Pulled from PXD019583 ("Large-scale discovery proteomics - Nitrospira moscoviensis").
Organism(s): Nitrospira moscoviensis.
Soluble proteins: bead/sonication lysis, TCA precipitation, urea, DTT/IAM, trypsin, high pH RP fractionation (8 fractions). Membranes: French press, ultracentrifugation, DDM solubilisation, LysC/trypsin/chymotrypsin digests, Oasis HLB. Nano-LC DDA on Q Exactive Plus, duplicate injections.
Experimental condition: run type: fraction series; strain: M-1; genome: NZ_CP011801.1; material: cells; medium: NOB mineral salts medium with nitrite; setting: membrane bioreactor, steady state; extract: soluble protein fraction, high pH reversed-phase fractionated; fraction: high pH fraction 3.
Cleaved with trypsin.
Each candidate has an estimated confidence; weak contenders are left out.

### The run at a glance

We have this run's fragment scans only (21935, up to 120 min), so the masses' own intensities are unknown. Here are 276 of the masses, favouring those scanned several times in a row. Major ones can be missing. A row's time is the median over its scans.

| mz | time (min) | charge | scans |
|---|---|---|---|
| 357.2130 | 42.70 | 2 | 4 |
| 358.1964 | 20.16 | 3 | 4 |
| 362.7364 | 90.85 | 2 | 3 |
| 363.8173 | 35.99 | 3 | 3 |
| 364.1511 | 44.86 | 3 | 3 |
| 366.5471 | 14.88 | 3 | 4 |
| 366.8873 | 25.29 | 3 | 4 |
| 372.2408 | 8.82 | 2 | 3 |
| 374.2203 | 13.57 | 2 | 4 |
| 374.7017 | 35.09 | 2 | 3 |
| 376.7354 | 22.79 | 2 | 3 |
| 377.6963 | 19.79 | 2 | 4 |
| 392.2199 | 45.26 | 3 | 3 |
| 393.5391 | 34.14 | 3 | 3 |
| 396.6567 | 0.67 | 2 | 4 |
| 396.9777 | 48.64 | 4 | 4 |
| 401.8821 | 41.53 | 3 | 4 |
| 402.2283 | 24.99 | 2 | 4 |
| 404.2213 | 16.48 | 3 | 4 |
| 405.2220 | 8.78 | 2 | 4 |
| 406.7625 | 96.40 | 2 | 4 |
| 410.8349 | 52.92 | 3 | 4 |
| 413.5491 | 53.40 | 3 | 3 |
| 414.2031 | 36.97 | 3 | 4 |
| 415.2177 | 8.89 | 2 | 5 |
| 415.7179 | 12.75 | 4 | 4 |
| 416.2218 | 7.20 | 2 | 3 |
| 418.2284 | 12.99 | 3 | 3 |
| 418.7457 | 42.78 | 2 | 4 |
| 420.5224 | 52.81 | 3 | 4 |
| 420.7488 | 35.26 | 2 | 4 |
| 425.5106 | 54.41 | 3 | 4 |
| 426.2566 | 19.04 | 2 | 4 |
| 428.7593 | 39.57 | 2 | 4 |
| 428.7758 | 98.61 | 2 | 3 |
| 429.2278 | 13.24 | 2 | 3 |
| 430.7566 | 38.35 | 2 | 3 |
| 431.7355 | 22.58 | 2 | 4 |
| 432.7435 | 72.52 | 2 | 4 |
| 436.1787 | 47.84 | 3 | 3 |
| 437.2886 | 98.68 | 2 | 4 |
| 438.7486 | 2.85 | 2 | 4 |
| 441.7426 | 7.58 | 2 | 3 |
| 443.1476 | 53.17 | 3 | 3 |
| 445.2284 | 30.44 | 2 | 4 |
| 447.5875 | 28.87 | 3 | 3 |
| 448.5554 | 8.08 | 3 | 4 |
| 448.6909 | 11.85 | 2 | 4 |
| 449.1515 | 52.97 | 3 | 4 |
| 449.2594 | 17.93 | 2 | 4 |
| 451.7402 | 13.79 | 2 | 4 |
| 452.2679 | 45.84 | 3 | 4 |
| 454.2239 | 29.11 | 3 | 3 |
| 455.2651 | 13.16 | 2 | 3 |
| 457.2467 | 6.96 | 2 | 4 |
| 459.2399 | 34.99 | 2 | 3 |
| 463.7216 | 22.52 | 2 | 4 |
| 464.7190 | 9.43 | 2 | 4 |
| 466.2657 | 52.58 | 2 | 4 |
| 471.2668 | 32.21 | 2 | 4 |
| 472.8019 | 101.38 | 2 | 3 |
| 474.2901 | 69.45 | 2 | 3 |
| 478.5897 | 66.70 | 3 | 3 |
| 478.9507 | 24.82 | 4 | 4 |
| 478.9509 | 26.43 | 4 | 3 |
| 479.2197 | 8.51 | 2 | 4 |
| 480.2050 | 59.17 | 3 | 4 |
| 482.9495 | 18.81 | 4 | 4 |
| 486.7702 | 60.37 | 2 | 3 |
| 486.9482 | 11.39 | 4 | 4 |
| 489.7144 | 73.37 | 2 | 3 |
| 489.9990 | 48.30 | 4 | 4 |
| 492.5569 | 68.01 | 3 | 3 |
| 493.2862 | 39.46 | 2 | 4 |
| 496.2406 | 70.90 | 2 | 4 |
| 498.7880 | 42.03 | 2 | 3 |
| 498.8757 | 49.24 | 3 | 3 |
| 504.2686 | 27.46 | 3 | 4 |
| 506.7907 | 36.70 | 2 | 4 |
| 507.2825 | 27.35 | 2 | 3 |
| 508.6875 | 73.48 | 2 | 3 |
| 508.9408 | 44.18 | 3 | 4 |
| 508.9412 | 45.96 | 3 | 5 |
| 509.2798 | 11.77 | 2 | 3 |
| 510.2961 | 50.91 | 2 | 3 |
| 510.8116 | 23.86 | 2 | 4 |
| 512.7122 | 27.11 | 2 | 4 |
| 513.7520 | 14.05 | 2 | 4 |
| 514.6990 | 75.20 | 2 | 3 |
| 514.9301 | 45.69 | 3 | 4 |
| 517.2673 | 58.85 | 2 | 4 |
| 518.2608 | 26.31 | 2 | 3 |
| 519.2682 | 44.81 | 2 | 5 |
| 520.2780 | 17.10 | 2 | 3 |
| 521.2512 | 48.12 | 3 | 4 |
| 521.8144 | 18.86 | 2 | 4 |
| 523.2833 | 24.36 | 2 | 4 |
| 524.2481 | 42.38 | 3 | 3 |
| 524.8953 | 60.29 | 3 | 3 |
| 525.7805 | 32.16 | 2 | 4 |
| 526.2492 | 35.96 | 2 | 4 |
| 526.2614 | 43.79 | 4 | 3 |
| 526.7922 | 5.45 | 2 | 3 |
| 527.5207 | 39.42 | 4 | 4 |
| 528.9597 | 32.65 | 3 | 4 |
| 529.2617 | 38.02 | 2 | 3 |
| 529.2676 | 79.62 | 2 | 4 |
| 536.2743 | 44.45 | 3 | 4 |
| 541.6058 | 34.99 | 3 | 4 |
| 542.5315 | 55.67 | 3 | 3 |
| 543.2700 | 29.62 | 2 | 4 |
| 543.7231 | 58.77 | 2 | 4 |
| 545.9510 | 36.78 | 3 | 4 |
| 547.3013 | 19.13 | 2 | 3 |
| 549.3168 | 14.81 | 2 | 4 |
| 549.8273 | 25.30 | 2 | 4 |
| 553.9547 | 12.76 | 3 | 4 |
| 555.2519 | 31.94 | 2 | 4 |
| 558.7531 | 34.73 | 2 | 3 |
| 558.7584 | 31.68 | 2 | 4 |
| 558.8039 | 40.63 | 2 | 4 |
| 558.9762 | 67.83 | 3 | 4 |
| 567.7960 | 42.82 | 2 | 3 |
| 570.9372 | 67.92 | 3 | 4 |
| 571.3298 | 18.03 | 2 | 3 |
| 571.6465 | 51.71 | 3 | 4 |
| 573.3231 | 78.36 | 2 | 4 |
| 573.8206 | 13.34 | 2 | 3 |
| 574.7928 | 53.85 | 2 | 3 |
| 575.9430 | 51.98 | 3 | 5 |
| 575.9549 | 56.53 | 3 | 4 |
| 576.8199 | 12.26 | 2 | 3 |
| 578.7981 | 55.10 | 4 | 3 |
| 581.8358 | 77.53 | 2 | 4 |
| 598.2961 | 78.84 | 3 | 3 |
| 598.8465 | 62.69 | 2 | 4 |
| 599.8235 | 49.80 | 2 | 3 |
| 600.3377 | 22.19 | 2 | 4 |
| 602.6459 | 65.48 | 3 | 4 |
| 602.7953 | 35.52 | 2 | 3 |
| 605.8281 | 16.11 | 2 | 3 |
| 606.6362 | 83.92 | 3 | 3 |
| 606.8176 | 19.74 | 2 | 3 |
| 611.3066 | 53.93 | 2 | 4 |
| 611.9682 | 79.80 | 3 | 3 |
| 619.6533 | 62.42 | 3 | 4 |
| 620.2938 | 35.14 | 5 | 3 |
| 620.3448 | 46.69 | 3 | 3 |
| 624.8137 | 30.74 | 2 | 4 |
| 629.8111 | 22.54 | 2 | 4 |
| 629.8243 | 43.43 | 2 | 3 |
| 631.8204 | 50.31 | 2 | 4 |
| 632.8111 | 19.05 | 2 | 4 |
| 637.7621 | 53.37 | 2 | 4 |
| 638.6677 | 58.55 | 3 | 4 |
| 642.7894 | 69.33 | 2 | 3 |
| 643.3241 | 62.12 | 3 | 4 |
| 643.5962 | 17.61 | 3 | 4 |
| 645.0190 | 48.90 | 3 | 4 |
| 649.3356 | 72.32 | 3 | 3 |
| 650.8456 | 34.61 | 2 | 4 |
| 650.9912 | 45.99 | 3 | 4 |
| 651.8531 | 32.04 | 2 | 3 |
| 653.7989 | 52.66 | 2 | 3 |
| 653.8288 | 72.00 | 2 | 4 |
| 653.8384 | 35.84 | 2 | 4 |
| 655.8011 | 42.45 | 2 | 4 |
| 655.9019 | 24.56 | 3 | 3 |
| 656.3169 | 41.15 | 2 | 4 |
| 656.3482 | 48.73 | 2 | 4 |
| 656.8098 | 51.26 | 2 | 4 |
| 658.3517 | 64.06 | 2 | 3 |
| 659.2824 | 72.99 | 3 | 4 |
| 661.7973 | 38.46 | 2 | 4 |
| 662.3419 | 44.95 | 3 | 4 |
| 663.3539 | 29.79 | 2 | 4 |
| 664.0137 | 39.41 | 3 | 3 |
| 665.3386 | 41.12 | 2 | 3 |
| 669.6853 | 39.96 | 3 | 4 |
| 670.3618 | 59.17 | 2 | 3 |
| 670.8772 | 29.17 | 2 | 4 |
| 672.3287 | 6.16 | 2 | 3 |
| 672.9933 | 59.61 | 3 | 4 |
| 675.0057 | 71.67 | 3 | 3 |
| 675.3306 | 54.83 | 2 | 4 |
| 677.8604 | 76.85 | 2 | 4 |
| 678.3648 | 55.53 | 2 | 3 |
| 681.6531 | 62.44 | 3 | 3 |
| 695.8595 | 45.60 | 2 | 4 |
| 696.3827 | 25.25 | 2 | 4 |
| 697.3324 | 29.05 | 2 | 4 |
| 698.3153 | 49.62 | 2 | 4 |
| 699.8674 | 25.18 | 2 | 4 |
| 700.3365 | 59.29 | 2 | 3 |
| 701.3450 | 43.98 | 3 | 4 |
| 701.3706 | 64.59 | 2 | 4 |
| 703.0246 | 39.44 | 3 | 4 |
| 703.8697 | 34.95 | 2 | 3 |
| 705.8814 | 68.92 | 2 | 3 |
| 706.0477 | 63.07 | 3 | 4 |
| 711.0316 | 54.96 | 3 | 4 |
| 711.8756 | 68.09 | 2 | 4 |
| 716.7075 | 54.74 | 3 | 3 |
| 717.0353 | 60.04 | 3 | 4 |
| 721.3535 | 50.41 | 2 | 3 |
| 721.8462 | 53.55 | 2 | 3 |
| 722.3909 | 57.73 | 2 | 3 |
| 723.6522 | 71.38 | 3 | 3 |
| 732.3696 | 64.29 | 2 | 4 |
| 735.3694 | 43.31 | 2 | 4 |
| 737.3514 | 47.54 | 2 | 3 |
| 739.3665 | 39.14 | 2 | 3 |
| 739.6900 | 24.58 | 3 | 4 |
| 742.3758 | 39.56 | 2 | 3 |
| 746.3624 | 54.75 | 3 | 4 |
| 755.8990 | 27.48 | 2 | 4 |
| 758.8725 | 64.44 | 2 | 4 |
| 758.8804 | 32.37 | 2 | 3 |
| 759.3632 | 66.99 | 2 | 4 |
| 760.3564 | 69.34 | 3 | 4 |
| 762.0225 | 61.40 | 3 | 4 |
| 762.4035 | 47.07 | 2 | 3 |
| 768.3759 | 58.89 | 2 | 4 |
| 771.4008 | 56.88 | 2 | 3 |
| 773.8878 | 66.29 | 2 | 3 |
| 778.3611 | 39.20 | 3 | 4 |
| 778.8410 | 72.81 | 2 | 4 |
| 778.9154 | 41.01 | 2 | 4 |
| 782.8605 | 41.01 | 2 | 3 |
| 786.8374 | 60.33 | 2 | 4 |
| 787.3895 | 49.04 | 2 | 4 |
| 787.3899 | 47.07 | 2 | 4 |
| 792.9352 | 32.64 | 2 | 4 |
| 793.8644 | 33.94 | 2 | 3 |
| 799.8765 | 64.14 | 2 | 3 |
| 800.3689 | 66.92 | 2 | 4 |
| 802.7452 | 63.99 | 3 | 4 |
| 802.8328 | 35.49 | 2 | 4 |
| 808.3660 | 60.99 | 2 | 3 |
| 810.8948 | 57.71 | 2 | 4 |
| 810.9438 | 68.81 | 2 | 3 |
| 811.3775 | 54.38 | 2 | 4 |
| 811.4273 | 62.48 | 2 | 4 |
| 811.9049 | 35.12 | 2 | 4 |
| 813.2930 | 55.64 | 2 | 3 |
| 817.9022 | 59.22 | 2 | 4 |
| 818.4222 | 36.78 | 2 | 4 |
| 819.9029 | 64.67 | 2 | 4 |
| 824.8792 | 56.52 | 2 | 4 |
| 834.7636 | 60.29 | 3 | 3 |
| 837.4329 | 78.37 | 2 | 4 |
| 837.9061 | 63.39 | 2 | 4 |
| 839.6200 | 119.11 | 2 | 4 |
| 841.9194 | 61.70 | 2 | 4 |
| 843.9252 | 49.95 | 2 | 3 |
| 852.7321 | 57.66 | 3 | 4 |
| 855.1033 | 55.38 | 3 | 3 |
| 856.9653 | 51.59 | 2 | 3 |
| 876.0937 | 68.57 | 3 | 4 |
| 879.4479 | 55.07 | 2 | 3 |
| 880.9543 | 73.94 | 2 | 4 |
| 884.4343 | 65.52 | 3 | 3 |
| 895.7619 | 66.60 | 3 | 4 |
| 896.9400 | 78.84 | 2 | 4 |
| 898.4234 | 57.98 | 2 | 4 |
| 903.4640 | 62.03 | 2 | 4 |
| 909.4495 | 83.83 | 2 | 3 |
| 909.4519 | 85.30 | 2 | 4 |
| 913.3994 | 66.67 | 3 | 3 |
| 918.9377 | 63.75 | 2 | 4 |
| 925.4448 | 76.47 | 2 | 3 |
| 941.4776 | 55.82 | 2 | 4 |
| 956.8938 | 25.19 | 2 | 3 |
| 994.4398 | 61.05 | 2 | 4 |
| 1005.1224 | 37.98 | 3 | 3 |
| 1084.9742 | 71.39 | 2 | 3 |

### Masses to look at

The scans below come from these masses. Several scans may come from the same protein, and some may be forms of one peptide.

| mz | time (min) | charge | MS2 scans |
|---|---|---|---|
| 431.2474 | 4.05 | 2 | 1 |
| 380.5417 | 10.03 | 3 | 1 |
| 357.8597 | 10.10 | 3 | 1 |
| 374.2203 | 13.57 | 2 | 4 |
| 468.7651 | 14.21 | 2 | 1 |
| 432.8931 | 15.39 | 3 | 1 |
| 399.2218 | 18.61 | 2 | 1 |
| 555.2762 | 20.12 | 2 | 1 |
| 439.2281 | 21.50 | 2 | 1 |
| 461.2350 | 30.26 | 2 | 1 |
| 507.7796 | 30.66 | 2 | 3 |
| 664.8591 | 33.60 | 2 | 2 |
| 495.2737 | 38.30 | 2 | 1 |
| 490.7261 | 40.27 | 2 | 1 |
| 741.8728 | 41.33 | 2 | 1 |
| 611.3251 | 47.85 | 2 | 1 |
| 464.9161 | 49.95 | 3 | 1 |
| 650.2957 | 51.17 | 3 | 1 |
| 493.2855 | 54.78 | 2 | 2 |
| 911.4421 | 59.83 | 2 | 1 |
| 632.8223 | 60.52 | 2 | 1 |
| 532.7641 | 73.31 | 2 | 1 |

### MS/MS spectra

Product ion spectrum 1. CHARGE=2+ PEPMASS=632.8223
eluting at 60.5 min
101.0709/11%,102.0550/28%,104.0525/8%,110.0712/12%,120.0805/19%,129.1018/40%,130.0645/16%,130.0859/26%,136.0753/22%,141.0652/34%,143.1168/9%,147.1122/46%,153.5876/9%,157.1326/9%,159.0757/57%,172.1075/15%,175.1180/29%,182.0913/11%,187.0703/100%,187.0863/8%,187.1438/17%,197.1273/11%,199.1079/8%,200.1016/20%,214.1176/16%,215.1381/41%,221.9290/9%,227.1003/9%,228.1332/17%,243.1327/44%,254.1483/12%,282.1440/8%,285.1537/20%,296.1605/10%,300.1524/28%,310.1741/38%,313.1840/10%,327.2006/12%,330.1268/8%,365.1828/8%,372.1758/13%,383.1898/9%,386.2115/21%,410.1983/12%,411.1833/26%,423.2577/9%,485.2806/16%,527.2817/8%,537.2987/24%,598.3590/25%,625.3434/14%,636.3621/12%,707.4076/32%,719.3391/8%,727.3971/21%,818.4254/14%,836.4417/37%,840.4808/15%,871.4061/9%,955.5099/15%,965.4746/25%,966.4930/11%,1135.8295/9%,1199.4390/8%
Marked peaks:
147.1122  y1
310.1741  y2
423.2577  y3
537.2987  y4
636.3621  y5
707.4076  y6
836.4417  y7
965.4746  y8
187.0703  b2
300.1524  b3
129.1018  y1-H2O
130.0859  y1-NH3
818.4254  y7-H2O
282.1440  b3-H2O
411.1833  b4-H2O
159.0757  a2
214.1176  internal VN
215.1381  internal EL-CO
228.1332  internal NL
243.1327  internal EL
285.1537  internal AVN
327.2006  internal VNL
330.1268  internal EEA
372.1758  internal ELE
102.0550  immonium E
136.0753  immonium Y
Top hit: GELEEAVNLYK [99%]
Protein: Tetratricopeptide repeat protein (NITMOv2_0946, A0A0K2G8W4)

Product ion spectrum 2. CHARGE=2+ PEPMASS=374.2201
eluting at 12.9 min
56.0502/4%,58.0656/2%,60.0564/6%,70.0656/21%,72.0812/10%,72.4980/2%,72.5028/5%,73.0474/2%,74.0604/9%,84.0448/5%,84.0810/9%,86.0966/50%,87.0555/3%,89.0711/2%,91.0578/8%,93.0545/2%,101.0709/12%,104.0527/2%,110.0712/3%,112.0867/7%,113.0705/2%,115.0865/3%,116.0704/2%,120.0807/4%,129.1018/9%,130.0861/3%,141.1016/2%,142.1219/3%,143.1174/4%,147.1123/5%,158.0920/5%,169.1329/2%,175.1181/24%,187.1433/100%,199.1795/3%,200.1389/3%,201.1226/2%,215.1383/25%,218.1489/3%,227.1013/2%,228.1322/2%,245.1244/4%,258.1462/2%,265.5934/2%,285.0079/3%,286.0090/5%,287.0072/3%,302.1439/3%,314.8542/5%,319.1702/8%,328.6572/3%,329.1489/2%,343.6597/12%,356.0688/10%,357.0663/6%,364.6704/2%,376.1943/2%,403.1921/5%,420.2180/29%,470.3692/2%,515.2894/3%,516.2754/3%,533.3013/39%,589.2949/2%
Marked peaks:
175.1181  y1
319.1702  y3
420.2180  y4
533.3013  y5
215.1383  b2
158.0920  y1-NH3
245.1244  y2-NH3
302.1439  y3-NH3
403.1921  y4-NH3
515.2894  y5-H2O
516.2754  y5-NH3
258.1462  y5-H2O²⁺
74.0604  a1
187.1433  a2
86.0966  immonium L/I
112.0867  immonium R-NH3
Top hit: TLITGSR [95%]
Protein: Uncharacterized protein (NITMOv2_3628, A0A0K2GGD6)

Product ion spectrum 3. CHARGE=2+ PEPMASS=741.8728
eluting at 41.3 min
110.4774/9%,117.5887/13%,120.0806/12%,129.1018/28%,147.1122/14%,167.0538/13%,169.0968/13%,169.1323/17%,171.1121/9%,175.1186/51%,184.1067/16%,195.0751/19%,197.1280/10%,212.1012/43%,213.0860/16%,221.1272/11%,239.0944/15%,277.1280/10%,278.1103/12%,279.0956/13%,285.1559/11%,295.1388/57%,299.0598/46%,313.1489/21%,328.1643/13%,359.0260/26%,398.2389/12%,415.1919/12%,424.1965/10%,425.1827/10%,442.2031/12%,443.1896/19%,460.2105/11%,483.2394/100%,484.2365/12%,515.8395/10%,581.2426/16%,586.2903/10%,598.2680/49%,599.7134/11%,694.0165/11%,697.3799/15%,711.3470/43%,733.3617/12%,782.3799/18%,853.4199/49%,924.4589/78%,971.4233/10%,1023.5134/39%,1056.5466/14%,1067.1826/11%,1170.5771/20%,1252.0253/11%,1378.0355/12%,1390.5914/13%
Marked peaks: no ion series assigned
Top hit: no confident match

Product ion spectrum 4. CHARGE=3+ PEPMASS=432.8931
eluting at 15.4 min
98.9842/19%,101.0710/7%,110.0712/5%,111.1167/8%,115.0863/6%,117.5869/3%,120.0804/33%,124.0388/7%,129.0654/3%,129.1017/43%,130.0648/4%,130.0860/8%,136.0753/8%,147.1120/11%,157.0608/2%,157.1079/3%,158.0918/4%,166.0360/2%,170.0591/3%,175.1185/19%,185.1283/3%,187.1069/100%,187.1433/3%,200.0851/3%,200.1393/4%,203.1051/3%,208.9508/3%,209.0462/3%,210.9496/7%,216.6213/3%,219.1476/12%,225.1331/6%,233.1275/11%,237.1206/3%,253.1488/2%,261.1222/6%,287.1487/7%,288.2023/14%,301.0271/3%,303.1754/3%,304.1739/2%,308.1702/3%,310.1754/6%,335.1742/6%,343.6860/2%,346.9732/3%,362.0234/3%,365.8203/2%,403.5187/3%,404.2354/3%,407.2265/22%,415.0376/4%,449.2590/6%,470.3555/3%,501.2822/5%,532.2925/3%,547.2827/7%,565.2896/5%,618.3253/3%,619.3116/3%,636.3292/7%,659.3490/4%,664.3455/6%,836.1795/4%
Marked peaks:
147.1120  y1
310.1754  y2
407.2265  y3
565.2896  y5
636.3292  y6
304.1739  b2
216.6213  b3²⁺
129.1017  y1-H2O
130.0860  y1-NH3
547.2827  y5-H2O
618.3253  y6-H2O
619.3116  y6-NH3
287.1487  b2-NH3
404.2354  a3
101.0710  immonium Q
120.0804  immonium F
136.0753  immonium Y
Top hit: FRQQTAGTPYK [98%]
Protein: Uncharacterized protein (NITMOv2_0303, A0A0K2G6Z0)

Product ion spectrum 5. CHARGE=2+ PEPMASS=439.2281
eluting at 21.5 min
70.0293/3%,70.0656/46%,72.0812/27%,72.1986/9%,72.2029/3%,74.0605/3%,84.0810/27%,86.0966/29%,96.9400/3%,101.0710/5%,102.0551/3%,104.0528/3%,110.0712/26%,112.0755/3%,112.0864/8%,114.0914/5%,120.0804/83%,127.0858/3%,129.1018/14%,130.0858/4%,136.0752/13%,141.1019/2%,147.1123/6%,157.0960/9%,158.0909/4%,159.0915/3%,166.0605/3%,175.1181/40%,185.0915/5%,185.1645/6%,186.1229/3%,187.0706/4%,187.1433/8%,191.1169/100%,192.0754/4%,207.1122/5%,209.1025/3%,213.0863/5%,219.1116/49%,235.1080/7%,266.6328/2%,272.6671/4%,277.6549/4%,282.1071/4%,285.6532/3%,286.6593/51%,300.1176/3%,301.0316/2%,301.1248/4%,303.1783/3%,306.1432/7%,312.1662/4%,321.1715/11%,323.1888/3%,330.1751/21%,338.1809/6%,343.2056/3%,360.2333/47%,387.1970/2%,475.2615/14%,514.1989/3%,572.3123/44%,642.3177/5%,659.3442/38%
Marked peaks:
175.1181  y1
360.2333  y3
475.2615  y4
572.3123  y5
286.6593  y5²⁺
659.3442  y6
330.1751  y6²⁺
219.1116  b2
306.1432  b3
158.0909  y1-NH3
343.2056  y3-NH3
277.6549  y5-H2O²⁺
642.3177  y6-NH3
321.1715  y6-H2O²⁺
191.1169  a2
157.0960  internal SP-CO
185.0915  internal SP
186.1229  internal GK
207.1122  internal FS-CO
213.0863  internal PD
235.1080  internal FS
282.1071  internal SPD-H2O
300.1176  internal SPD
70.0656  immonium P
84.0810  immonium K-NH3
112.0864  immonium R-NH3
120.0804  immonium F
Top hit: AFSPDGKR [98%]
Protein: Uncharacterized protein (NITMOv2_3628, A0A0K2GGD6)

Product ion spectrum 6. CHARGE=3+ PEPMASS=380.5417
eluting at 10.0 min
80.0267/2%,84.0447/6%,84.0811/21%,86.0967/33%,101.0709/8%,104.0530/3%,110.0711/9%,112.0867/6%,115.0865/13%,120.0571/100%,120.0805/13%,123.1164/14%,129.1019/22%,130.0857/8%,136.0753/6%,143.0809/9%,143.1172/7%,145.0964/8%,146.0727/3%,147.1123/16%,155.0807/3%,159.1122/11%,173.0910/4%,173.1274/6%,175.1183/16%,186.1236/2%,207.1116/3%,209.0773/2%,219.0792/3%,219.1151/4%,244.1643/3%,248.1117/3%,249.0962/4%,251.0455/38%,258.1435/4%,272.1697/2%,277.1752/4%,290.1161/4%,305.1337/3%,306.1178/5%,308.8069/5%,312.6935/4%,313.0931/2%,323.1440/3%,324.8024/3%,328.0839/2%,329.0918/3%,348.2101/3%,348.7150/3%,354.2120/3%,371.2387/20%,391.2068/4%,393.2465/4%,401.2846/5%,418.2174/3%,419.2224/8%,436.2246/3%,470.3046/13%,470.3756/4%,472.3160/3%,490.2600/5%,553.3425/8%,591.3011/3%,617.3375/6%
Marked peaks:
147.1123  y1
419.2224  y4
490.2600  y5
591.3011  y6
323.1440  b3
436.2246  b4
129.1019  y1-H2O
130.0857  y1-NH3
258.1435  y2-NH3
173.0910  y3-NH3²⁺
248.1117  b2-H2O
249.0962  b2-NH3
305.1337  b3-H2O
306.1178  b3-NH3
418.2174  b4-H2O
101.0709  a1
84.0447  immonium Q-NH3
84.0811  immonium K-NH3
86.0967  immonium L/I
110.0711  immonium H
Top hit: QHGILTAGSQK [99%]
Protein: DNA-3-methyladenine glycosylase I (NITMOv2_4110, A0A0K2GIQ7)

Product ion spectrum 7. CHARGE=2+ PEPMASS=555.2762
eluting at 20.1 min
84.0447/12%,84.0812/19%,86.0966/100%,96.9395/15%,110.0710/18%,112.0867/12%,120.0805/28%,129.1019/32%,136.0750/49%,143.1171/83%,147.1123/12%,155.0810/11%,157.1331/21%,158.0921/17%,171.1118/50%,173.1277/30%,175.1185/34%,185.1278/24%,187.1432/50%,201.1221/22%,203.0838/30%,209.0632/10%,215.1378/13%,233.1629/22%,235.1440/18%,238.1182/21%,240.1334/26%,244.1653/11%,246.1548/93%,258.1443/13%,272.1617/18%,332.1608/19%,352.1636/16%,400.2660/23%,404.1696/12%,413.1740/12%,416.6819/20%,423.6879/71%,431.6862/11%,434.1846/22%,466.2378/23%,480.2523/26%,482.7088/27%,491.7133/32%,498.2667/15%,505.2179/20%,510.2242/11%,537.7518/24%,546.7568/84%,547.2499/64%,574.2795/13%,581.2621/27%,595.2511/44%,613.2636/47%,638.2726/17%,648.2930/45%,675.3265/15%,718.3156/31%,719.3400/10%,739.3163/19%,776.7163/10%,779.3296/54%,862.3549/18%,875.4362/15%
Marked peaks:
147.1123  y1
581.2621  y5
638.2726  y6
739.3163  y7
171.1118  b2
258.1443  b3
129.1019  y1-H2O
201.1221  y2-NH3
574.2795  y6-CH4SO
675.3265  y7-CH4SO
240.1334  b3-H2O
143.1171  a2
546.7568  precursor-NH3²⁺
272.1617  internal LTG
84.0812  immonium K-NH3
86.0966  immonium L/I
Top hit: AVSLTGTDM(ox)AK [99%]
Protein: Regulator of SigK (NITMOv2_2458, A0A0K2GD38)

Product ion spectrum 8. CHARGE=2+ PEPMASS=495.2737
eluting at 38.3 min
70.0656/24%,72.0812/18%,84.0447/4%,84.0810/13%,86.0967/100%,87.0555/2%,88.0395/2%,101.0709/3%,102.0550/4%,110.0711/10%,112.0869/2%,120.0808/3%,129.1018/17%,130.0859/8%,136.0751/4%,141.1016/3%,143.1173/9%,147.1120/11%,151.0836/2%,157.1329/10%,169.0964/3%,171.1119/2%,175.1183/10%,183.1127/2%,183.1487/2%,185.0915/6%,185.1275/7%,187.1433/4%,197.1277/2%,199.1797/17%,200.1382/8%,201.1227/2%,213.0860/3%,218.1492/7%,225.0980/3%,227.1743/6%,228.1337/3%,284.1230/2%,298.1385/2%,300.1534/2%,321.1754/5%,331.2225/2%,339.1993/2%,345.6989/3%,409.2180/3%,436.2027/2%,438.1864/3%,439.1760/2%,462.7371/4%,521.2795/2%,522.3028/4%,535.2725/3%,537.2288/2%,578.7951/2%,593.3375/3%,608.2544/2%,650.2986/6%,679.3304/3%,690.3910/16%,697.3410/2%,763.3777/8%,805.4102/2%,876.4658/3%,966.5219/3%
Marked peaks:
175.1183  y1
409.2180  y3
522.3028  y4
593.3375  y5
690.3910  y6
345.6989  y6²⁺
805.4102  y7
185.1275  b2
300.1534  b3
157.1329  a2
141.1016  internal PA-CO
169.0964  internal PA
185.0915  internal DP-CO
213.0860  internal DP
284.1230  internal ADP
70.0656  immonium P
86.0967  immonium L/I
88.0395  immonium D
112.0869  immonium R-NH3
136.0751  immonium Y
Top hit: LADPALYAR [95%]
Protein: Putative ABC transporter, periplasmic substrate-binding protein, MCE domain-containing (NITMOv2_1751, A0A0K2GB24)
Apparently also in the isolation window: ILIDVDSSK [z=2] - y1 147.1120, b2 227.1743, y3 321.1754, y4 436.2027, y5 535.2725, y6 650.2986, y7 763.3777, y8 876.4658

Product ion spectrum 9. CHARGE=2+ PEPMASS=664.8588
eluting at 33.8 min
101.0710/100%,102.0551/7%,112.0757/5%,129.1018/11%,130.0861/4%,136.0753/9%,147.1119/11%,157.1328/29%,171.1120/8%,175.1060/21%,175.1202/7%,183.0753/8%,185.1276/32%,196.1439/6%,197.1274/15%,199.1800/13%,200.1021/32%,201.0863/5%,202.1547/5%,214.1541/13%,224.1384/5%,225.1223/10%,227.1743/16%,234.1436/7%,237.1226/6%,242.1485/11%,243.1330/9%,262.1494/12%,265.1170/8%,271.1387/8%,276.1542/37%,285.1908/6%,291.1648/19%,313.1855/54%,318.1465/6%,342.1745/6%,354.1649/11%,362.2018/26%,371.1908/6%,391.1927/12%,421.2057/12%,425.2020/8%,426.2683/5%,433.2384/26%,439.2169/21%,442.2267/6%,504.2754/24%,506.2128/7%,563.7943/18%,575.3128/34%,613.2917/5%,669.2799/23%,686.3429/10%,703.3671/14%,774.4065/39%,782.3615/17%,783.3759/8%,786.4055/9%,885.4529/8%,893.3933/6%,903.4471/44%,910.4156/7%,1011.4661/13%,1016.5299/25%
Marked peaks:
147.1119  y1
234.1436  y2
291.1648  y3
362.2018  y4
433.2384  y5
504.2754  y6
575.3128  y7
703.3671  y8
774.4065  y9
903.4471  y10
1016.5299  y11
185.1276  b2
313.1855  b3
426.2683  b4
129.1018  y1-H2O
130.0861  y1-NH3
686.3429  y8-NH3
563.7943  y12-H2O²⁺
157.1328  a2
285.1908  a3
183.0753  internal EA-H2O
200.1021  internal AQ
201.0863  internal EA
214.1541  internal QL-CO
225.1223  internal LE-H2O
242.1485  internal QL
243.1330  internal LE
271.1387  internal AQA
342.1745  internal AQAA
371.1908  internal QLE
442.2267  internal AQLE
101.0710  immonium Q
102.0551  immonium E
Top hit: LAQLEAQAAAAGSK [99%]
Protein: Regulator of SigK (NITMOv2_2458, A0A0K2GD38)
Apparently also in the isolation window: LGM(ox)TQIYDESR [z=2] - b2 171.1120, y2 262.1494, b3 318.1465, y3 391.1927, y5 669.2799, y6 782.3615, y7 910.4156, y8 1011.4661

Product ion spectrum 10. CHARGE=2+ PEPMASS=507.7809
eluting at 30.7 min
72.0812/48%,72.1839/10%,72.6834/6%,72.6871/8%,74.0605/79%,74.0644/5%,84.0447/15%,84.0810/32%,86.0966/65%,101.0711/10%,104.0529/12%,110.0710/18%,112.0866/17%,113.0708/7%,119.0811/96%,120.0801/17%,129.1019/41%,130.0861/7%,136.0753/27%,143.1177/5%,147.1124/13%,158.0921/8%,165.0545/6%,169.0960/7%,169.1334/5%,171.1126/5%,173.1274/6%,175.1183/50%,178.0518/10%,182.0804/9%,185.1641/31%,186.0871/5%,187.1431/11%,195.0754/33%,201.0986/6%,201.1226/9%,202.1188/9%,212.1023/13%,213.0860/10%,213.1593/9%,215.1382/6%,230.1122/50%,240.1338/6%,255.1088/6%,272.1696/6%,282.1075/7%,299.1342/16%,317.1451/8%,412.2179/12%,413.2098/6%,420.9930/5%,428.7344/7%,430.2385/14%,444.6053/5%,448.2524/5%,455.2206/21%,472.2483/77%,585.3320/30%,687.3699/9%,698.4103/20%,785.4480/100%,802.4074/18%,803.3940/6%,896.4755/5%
Marked peaks:
175.1183  y1
472.2483  y4
585.3320  y5
698.4103  y6
785.4480  y7
230.1122  b2
317.1451  b3
158.0921  y1-NH3
455.2206  y4-NH3
896.4755  y8-NH3
448.2524  y8-H2O²⁺
212.1023  b2-H2O
213.0860  b2-NH3
299.1342  b3-H2O
412.2179  b4-H2O
74.0605  a1
202.1188  a2
169.0960  internal PA
173.1274  internal SL-CO
201.1226  internal SL
84.0447  immonium E-H2O
86.0966  immonium L/I
101.0711  immonium Q
112.0866  immonium R-NH3
Top hit: TQSLLPAER [99%]
Protein: Uncharacterized protein (NITMOv2_4858, A0A0K2GJV9)

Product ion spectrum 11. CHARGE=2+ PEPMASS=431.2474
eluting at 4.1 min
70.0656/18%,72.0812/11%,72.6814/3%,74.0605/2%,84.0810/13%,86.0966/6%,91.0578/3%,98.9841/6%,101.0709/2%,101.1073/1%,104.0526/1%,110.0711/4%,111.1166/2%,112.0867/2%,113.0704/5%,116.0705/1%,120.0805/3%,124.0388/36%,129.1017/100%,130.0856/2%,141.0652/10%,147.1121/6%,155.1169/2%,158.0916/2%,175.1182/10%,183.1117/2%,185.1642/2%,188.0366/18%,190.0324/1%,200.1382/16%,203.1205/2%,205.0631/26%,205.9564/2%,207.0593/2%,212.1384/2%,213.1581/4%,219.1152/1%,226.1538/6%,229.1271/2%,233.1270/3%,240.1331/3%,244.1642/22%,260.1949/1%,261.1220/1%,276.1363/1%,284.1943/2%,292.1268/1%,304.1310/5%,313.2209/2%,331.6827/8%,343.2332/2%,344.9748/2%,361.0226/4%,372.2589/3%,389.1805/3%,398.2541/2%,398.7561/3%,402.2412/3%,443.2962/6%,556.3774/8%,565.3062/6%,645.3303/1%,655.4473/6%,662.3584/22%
Marked peaks:
175.1182  y1
402.2412  y3
565.3062  y4
662.3584  y5
331.6827  y5²⁺
200.1382  b2
158.0916  y1-NH3
645.3303  y5-NH3
183.1117  b2-NH3
389.1805  internal PYQ
70.0656  immonium P
72.0812  immonium V
84.0810  immonium K-NH3
101.0709  immonium Q
101.1073  immonium K
112.0867  immonium R-NH3
Top hit: AKPYQVR [95%]
Protein: YcfA family protein (NITMOv2_3926, A0A0K2GHA0)
Apparently also in the isolation window: GM(ox)VLAKPK [z=2] - y1 147.1121, b2 205.0631, y2 244.1642, b3 304.1310, y3 372.2589, y4 443.2962, y5 556.3774, y6 655.4473

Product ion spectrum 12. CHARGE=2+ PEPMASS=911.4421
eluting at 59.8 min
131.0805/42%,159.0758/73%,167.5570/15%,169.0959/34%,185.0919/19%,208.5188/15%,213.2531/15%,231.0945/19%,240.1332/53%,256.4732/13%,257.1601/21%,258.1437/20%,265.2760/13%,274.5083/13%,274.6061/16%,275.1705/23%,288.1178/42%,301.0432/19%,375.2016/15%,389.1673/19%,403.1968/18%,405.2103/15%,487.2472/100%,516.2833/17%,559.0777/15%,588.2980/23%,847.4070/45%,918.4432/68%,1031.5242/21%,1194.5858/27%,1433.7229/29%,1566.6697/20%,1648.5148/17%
Marked peaks:
275.1705  y2
487.2472  y4
588.2980  y5
847.4070  y8
918.4432  y9
1031.5242  y10
1194.5858  y11
1433.7229  y14
159.0758  b2
288.1178  b3
389.1673  b4
257.1601  y2-H2O
258.1437  y2-NH3
131.0805  a2
169.0959  internal PA
231.0945  internal ET
240.1332  internal PAA
403.1968  internal PAAY
516.2833  internal PAAYI
Top hit: SAETPAAYIASATTPDQK [99%]
Protein: uroporphyrinogen-III C-methyltransferase (cobA, A0A0K2GAM7)

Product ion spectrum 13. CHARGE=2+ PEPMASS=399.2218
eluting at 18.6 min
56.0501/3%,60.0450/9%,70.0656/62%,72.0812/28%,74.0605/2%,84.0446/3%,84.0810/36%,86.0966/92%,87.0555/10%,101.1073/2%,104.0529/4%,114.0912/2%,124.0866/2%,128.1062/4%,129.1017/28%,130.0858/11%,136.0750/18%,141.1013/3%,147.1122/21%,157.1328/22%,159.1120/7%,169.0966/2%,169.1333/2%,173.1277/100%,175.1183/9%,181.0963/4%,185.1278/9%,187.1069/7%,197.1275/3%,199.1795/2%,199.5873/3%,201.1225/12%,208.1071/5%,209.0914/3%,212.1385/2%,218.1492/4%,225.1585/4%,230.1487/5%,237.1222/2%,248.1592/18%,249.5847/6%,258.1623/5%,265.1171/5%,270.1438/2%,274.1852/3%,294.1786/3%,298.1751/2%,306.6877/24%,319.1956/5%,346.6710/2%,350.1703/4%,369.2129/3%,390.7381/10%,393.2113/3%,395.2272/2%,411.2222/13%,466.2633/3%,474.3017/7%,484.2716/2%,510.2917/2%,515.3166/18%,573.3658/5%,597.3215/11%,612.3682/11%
Marked peaks:
147.1122  y1
248.1592  y2
411.2222  y3
510.2917  y4
597.3215  y5
201.1225  b2
129.1017  y1-H2O
130.0858  y1-NH3
230.1487  y2-H2O
393.2113  y3-H2O
270.1438  b3-H2O
369.2129  b4-H2O
60.0450  a1
173.1277  a2
159.1120  internal SV-CO
169.0966  internal SV-H2O
187.1069  internal SV
237.1222  internal YT-CO
265.1171  internal YT
350.1703  internal SVY
72.0812  immonium V
74.0605  immonium T
84.0810  immonium K-NH3
86.0966  immonium L/I
101.1073  immonium K
136.0750  immonium Y
Top hit: SLSVYTK [99%]
Protein: N-acetyltransferase domain-containing protein (NITMOv2_1961, A0A0K2GBQ2)

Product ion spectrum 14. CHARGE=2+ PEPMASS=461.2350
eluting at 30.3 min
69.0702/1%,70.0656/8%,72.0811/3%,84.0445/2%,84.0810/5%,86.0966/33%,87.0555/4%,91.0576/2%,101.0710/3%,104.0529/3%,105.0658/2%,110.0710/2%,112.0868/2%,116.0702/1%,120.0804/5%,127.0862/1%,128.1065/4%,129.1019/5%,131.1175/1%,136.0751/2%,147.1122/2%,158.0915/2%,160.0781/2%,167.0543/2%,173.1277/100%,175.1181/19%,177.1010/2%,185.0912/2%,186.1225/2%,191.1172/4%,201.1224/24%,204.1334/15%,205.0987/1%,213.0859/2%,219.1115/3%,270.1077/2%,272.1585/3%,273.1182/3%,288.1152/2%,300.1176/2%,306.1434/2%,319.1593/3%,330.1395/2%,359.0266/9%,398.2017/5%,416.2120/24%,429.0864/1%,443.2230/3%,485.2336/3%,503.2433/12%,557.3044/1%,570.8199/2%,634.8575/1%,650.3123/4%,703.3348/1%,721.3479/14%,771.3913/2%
Marked peaks:
147.1122  y1
204.1334  y2
319.1593  y3
416.2120  y4
503.2433  y5
650.3123  y6
721.3479  y7
201.1224  b2
272.1585  b3
129.1019  y1-H2O
186.1225  y2-H2O
398.2017  y4-H2O
485.2336  y5-H2O
703.3348  y7-H2O
173.1277  a2
185.0912  internal SP
191.1172  internal AF-CO
213.0859  internal PD
219.1115  internal AF
270.1077  internal PDG
300.1176  internal SPD
306.1434  internal AFS
70.0656  immonium P
84.0810  immonium K-NH3
86.0966  immonium L/I
120.0804  immonium F
Top hit: SIAFSPDGK [99%]
Protein: Uncharacterized protein (NITMOv2_3628, A0A0K2GGD6)

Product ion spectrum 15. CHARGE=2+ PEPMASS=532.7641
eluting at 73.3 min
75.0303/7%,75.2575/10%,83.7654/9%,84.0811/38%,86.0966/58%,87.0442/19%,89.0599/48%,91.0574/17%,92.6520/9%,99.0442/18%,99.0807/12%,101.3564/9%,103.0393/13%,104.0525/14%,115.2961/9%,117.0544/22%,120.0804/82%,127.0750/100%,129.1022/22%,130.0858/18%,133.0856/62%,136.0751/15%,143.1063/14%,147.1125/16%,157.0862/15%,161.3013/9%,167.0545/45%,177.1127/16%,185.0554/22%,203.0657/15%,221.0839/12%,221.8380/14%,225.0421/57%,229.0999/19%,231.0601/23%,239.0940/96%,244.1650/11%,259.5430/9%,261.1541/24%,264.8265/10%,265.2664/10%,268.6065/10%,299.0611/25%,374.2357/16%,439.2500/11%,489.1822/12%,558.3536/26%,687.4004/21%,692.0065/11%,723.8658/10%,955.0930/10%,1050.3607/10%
Marked peaks:
147.1125  y1
261.1541  y3
374.2357  y4
244.1650  y5²⁺
558.3536  y6
687.4004  y7
231.0601  b2
129.1022  y1-H2O
130.0858  y1-NH3
203.0657  a2
84.0811  immonium K-NH3
86.0966  immonium L/I
120.0804  immonium F
Top hit: DDFEALLGGK [99%]
Protein: phenylalanine--tRNA ligase (pheT, A0A0K2G731)

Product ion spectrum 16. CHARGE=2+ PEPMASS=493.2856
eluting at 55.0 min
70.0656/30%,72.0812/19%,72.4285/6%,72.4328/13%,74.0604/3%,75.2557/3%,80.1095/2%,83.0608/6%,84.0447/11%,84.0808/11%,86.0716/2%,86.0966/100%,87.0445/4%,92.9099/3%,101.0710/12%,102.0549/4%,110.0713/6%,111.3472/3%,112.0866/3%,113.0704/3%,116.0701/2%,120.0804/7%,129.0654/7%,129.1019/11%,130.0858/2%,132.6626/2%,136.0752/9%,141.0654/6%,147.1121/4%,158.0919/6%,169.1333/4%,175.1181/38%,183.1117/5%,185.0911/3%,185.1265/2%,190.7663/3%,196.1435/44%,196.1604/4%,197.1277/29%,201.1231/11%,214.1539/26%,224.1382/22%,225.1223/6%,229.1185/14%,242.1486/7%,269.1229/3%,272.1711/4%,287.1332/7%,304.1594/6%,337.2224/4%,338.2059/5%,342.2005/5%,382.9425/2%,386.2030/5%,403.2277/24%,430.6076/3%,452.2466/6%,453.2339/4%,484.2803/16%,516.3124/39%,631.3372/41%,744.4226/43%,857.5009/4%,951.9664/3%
Marked peaks:
175.1181  y1
304.1594  y2
403.2277  y3
516.3124  y4
631.3372  y5
744.4226  y6
857.5009  y7
242.1486  b2
158.0919  y1-NH3
287.1332  y2-NH3
386.2030  y3-NH3
224.1382  b2-H2O
225.1223  b2-NH3
337.2224  b3-H2O
338.2059  b3-NH3
452.2466  b4-H2O
453.2339  b4-NH3
101.0710  a1
214.1539  a2
484.2803  precursor-H2O²⁺
201.1231  internal LD-CO
229.1185  internal LD
342.2005  internal LLD
72.0812  immonium V
84.0447  immonium E-H2O
86.0966  immonium L/I
102.0549  immonium E
112.0866  immonium R-NH3
Top hit: QLLDIVER [99%]
Protein: YcfA family protein (NITMOv2_3926, A0A0K2GHA0)

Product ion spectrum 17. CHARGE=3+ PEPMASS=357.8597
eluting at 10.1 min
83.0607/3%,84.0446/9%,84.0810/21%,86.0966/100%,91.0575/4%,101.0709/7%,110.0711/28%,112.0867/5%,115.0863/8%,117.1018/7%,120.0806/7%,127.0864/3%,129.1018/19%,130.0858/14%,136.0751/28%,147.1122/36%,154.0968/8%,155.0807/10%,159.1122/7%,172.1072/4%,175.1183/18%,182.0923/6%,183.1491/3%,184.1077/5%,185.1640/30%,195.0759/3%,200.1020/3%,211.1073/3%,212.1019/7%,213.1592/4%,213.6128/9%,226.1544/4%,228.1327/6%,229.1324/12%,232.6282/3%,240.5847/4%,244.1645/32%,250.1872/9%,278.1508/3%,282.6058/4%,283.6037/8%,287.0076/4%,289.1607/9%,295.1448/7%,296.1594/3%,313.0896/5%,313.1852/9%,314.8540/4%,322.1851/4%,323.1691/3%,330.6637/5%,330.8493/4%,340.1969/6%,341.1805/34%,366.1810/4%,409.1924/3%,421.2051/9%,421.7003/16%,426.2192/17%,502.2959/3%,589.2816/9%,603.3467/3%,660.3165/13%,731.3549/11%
Marked peaks:
175.1183  y1
289.1607  y2
426.2192  y3
213.6128  y3²⁺
589.2816  y4
295.1448  y4²⁺
660.3165  y5
330.6637  y5²⁺
731.3549  y6
366.1810  y6²⁺
213.1592  b2
409.1924  y3-NH3
421.7003  y7-NH3²⁺
185.1640  a2
172.1072  internal QA-CO
200.1020  internal QA
228.1327  internal VQ
84.0446  immonium Q-NH3
86.0966  immonium L/I
101.0709  immonium Q
110.0711  immonium H
112.0867  immonium R-NH3
136.0751  immonium Y
Top hit: LVQAAYHNR [99%]
Protein: N-acetyltransferase domain-containing protein (NITMOv2_1961, A0A0K2GBQ2)

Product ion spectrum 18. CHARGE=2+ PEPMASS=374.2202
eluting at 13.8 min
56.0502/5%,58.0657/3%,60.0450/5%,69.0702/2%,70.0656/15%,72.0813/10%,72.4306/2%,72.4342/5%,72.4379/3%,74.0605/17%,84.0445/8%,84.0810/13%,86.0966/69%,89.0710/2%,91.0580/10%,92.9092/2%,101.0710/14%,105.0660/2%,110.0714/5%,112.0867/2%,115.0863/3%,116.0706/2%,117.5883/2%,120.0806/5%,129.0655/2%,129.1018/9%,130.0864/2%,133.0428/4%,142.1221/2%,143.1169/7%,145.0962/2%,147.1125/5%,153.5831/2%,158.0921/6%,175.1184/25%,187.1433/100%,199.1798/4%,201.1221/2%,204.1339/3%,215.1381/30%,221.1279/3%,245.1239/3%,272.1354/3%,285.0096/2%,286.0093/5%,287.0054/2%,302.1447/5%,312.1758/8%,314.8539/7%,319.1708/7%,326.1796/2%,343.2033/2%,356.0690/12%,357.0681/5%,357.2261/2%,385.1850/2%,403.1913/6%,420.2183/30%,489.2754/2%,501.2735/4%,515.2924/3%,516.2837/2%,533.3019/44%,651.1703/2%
The same precursor as scan 2. Recurring here: scan 2's b2, y1, y3, y4 and y5.
Marked peaks:
175.1184  y1
319.1708  y3
420.2183  y4
533.3019  y5
215.1381  b2
158.0921  y1-NH3
245.1239  y2-NH3
302.1447  y3-NH3
403.1913  y4-NH3
515.2924  y5-H2O
74.0605  a1
187.1433  a2
60.0450  immonium S
86.0966  immonium L/I
112.0867  immonium R-NH3
Top hit: TLITGSR [95%]
Protein: Uncharacterized protein (NITMOv2_3628, A0A0K2GGD6)

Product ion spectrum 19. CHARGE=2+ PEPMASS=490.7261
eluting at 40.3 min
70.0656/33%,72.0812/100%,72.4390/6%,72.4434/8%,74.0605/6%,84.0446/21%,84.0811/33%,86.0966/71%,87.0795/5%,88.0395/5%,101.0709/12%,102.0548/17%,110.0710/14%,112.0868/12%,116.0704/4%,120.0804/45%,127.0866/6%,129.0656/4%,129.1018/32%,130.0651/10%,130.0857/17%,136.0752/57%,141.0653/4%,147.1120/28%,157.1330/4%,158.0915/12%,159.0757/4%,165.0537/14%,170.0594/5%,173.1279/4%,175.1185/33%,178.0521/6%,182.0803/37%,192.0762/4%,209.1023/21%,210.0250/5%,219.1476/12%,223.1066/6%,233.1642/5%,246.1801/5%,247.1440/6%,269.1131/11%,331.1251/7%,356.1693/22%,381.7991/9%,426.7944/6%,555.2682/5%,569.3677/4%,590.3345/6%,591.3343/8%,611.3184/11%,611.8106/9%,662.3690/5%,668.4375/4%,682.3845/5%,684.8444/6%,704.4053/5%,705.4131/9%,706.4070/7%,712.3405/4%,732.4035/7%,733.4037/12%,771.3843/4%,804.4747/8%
Marked peaks:
182.0803  y1
269.1131  y2
209.1023  b2
356.1693  b3
712.3405  b7
331.1251  internal GGES
84.0446  immonium E-H2O
86.0966  immonium L/I
102.0548  immonium E
110.0710  immonium H
120.0804  immonium F
136.0752  immonium Y
Top hit: AHFLGGESY [50%]
Protein: Lipoprotein (NITMOv2_4015, A0A0K2GHT1), if the peptide is right

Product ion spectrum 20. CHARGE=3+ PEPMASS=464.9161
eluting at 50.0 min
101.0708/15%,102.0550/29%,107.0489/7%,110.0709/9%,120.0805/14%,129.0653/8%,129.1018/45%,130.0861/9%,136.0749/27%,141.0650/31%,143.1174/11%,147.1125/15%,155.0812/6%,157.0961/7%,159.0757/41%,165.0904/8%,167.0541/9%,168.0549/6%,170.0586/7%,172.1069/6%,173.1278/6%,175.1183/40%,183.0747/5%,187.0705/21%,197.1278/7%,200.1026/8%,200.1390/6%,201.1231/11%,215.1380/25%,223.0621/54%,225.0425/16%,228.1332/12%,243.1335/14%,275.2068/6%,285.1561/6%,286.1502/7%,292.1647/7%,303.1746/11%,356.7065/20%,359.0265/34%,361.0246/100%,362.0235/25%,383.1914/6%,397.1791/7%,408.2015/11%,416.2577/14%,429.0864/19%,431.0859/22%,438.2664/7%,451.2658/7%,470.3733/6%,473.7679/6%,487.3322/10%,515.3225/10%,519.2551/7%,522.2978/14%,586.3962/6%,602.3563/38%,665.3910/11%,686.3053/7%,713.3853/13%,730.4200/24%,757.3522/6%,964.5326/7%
Relative to scan 1, this peptide measures about 128.10 Da heavier. Recurring here: scan 1's b2 and y1. Moved by the same mass: that scan's y2 to 438.2664 (y3 here), y4 to 665.3910 (y5 here), y7 to 964.5326 (y8 here).
Marked peaks:
147.1125  y1
275.2068  y2
438.2664  y3
665.3910  y5
964.5326  y8
187.0705  b2
129.1018  y1-H2O
130.0861  y1-NH3
473.7679  y8-H2O²⁺
159.0757  a2
102.0550  immonium E
136.0749  immonium Y
Top hit: GELEEAVNLYKK [99%]
Protein: Tetratricopeptide repeat protein (NITMOv2_0946, A0A0K2G8W4)

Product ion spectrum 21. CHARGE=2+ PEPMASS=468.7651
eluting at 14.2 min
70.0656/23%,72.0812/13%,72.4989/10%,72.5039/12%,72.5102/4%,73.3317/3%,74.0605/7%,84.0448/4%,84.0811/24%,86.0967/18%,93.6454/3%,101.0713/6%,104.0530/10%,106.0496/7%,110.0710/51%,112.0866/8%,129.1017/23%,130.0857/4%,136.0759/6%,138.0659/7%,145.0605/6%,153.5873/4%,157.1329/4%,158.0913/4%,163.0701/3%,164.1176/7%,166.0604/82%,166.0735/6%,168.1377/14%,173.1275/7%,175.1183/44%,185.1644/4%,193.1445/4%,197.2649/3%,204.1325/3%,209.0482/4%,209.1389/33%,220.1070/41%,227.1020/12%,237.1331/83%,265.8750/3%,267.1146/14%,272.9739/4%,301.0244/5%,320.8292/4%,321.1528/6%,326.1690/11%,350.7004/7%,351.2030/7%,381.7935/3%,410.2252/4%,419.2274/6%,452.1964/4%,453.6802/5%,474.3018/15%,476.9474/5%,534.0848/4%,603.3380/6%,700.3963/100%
Marked peaks:
175.1183  y1
474.3018  y4
603.3380  y5
700.3963  y6
350.7004  y6²⁺
419.2274  y7²⁺
237.1331  b2
158.0913  y1-NH3
410.2252  y7-H2O²⁺
209.1389  a2
227.1020  internal PE
326.1690  internal PEV
70.0656  immonium P
72.0812  immonium V
84.0448  immonium E-H2O
86.0967  immonium L/I
110.0710  immonium H
112.0866  immonium R-NH3
Top hit: VHPEVLSR [99%]
Protein: uroporphyrinogen-III C-methyltransferase (cobA, A0A0K2GAM7)

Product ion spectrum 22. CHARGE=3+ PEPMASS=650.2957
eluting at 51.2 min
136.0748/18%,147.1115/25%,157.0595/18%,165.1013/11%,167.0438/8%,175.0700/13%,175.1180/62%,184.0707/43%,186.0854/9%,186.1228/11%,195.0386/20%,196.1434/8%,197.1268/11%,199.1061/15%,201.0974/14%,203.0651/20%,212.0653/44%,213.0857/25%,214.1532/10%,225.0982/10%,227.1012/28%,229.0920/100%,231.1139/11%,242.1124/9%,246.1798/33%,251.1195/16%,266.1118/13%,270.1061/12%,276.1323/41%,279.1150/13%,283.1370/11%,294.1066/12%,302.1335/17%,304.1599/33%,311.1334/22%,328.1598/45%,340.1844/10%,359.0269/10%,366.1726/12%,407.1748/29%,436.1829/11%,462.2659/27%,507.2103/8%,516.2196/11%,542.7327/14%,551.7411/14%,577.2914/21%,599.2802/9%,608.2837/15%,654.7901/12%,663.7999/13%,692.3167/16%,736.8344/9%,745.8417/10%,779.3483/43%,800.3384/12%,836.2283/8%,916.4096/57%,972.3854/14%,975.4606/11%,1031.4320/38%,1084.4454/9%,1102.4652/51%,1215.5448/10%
Marked peaks:
175.1180  y1
462.2659  y4
577.2914  y5
692.3167  y6
779.3483  y7
916.4096  y8
1031.4320  y9
516.2196  y9²⁺
1102.4652  y10
551.7411  y10²⁺
1215.5448  y11
608.2837  y11²⁺
745.8417  y13²⁺
229.0920  b2
328.1598  b3
507.2103  y9-H2O²⁺
542.7327  y10-H2O²⁺
599.2802  y11-H2O²⁺
663.7999  y12-NH3²⁺
736.8344  y13-H2O²⁺
212.0653  b2-NH3
311.1334  b3-NH3
201.0974  a2
175.0700  internal SD-CO
203.0651  internal SD
225.0982  internal HS
231.1139  internal VM
251.1195  internal MF-CO
276.1323  internal FQ
279.1150  internal MF
407.1748  internal MFQ
Top hit: NNVMFQIAN(deam)HSDDSTVR [99%]
Protein: Lipoprotein (NITMOv2_4015, A0A0K2GHT1)

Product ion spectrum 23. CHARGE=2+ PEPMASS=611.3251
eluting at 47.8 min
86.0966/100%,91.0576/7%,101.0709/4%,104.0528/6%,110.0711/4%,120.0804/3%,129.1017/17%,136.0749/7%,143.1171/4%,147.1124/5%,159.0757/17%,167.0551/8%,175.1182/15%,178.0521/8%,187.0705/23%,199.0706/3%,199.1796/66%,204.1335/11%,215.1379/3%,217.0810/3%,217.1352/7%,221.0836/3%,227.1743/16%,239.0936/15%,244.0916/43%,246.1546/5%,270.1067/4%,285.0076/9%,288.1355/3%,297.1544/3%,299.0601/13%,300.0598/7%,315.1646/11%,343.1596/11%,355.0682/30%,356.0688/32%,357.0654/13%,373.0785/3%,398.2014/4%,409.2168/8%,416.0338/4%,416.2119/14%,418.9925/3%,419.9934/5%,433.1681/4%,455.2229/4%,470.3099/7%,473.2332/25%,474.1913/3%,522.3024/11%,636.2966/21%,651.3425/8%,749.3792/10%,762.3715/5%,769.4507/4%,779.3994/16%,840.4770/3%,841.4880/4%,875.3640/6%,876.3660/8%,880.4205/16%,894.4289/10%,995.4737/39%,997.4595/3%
Marked peaks:
175.1182  y1
246.1546  y2
409.2168  y3
522.3024  y4
651.3425  y5
779.3994  y6
894.4289  y7
995.4737  y8
227.1743  b2
762.3715  y6-NH3
199.1796  a2
86.0966  immonium L/I
101.0709  immonium Q
136.0749  immonium Y
Top hit: LITDQELYAR [99%]
Protein: Putative ABC transporter, periplasmic substrate-binding protein, MCE domain-containing (NITMOv2_1751, A0A0K2GB24)
Apparently also in the isolation window: DAGVMIYGPDGK [z=2] - y1 147.1124, b2 187.0705, y2 204.1335, b3 244.0916, b4 343.1596, y4 416.2119, y5 473.2332, y6 636.2966, y7 749.3792, y8 880.4205

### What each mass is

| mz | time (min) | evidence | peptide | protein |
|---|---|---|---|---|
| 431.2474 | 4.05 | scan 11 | AKPYQVR | YcfA family protein (A0A0K2GHA0) |
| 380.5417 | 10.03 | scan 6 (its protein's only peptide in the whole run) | QHGILTAGSQK | DNA-3-methyladenine glycosylase I (A0A0K2GIQ7) (rests on one peptide) |
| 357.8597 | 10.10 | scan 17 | LVQAAYHNR | N-acetyltransferase domain-containing protein (A0A0K2GBQ2) |
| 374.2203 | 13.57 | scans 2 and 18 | TLITGSR | Uncharacterized protein (A0A0K2GGD6) |
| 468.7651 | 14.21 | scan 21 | VHPEVLSR | cobA |
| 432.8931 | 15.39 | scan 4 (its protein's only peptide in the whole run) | FRQQTAGTPYK | Uncharacterized protein (A0A0K2G6Z0) (rests on one peptide) |
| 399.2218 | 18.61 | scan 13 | SLSVYTK | N-acetyltransferase domain-containing protein (A0A0K2GBQ2) |
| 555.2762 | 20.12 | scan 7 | AVSLTGTDM(ox)AK | Regulator of SigK (A0A0K2GD38) |
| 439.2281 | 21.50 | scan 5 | AFSPDGKR | Uncharacterized protein (A0A0K2GGD6) |
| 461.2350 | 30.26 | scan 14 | SIAFSPDGK | Uncharacterized protein (A0A0K2GGD6) |
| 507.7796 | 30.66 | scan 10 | TQSLLPAER | Uncharacterized protein (A0A0K2GJV9) |
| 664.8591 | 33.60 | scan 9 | LAQLEAQAAAAGSK | Regulator of SigK (A0A0K2GD38) |
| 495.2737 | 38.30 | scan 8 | LADPALYAR | Putative ABC transporter, periplasmic substrate-binding protein, MCE domain-containing (A0A0K2GB24) |
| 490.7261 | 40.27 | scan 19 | AHFLGGESY (only a guess) | Lipoprotein (A0A0K2GHT1), if the peptide is right |
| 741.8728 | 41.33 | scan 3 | unknown | - |
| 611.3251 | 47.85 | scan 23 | LITDQELYAR | Putative ABC transporter, periplasmic substrate-binding protein, MCE domain-containing (A0A0K2GB24) |
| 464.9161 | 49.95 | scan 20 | GELEEAVNLYKK | Tetratricopeptide repeat protein (A0A0K2G8W4) |
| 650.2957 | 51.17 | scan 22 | NNVMFQIAN(deam)HSDDSTVR | Lipoprotein (A0A0K2GHT1) |
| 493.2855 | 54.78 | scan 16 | QLLDIVER | YcfA family protein (A0A0K2GHA0) |
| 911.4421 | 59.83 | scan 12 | SAETPAAYIASATTPDQK | cobA |
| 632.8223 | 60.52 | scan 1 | GELEEAVNLYK | Tetratricopeptide repeat protein (A0A0K2G8W4) |
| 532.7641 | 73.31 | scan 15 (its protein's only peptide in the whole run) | DDFEALLGGK | pheT (rests on one peptide) |

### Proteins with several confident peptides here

- Scans 1 and 20: 2 peptides of Tetratricopeptide repeat protein (NITMOv2_0946, A0A0K2G8W4). These scans cover residues 34-45 of its 171 residues.
- Scans 2, 5, 14 and 18: 3 peptides of Uncharacterized protein (NITMOv2_3628, A0A0K2GGD6). These scans cover residues 261-267 and 336-345 of its 366 residues.
- Scans 7 and 9: 2 peptides of Regulator of SigK (NITMOv2_2458, A0A0K2GD38). These scans cover residues 142-155 and 230-240 of its 333 residues.
- Scans 8 and 23: 2 peptides of Putative ABC transporter, periplasmic substrate-binding protein, MCE domain-containing (NITMOv2_1751, A0A0K2GB24). These scans cover residues 221-230 and 255-263 of its 325 residues.
- Scans 11 and 16: 2 peptides of YcfA family protein (NITMOv2_3926, A0A0K2GHA0). These scans cover residues 61-75 of its 86 residues.
- Scans 12 and 21: 2 peptides of uroporphyrinogen-III C-methyltransferase (cobA, A0A0K2GAM7). These scans cover residues 75-82 and 196-213 of its 491 residues.
- Scans 13 and 17: 2 peptides of N-acetyltransferase domain-containing protein (NITMOv2_1961, A0A0K2GBQ2). These scans cover residues 118-133 of its 285 residues.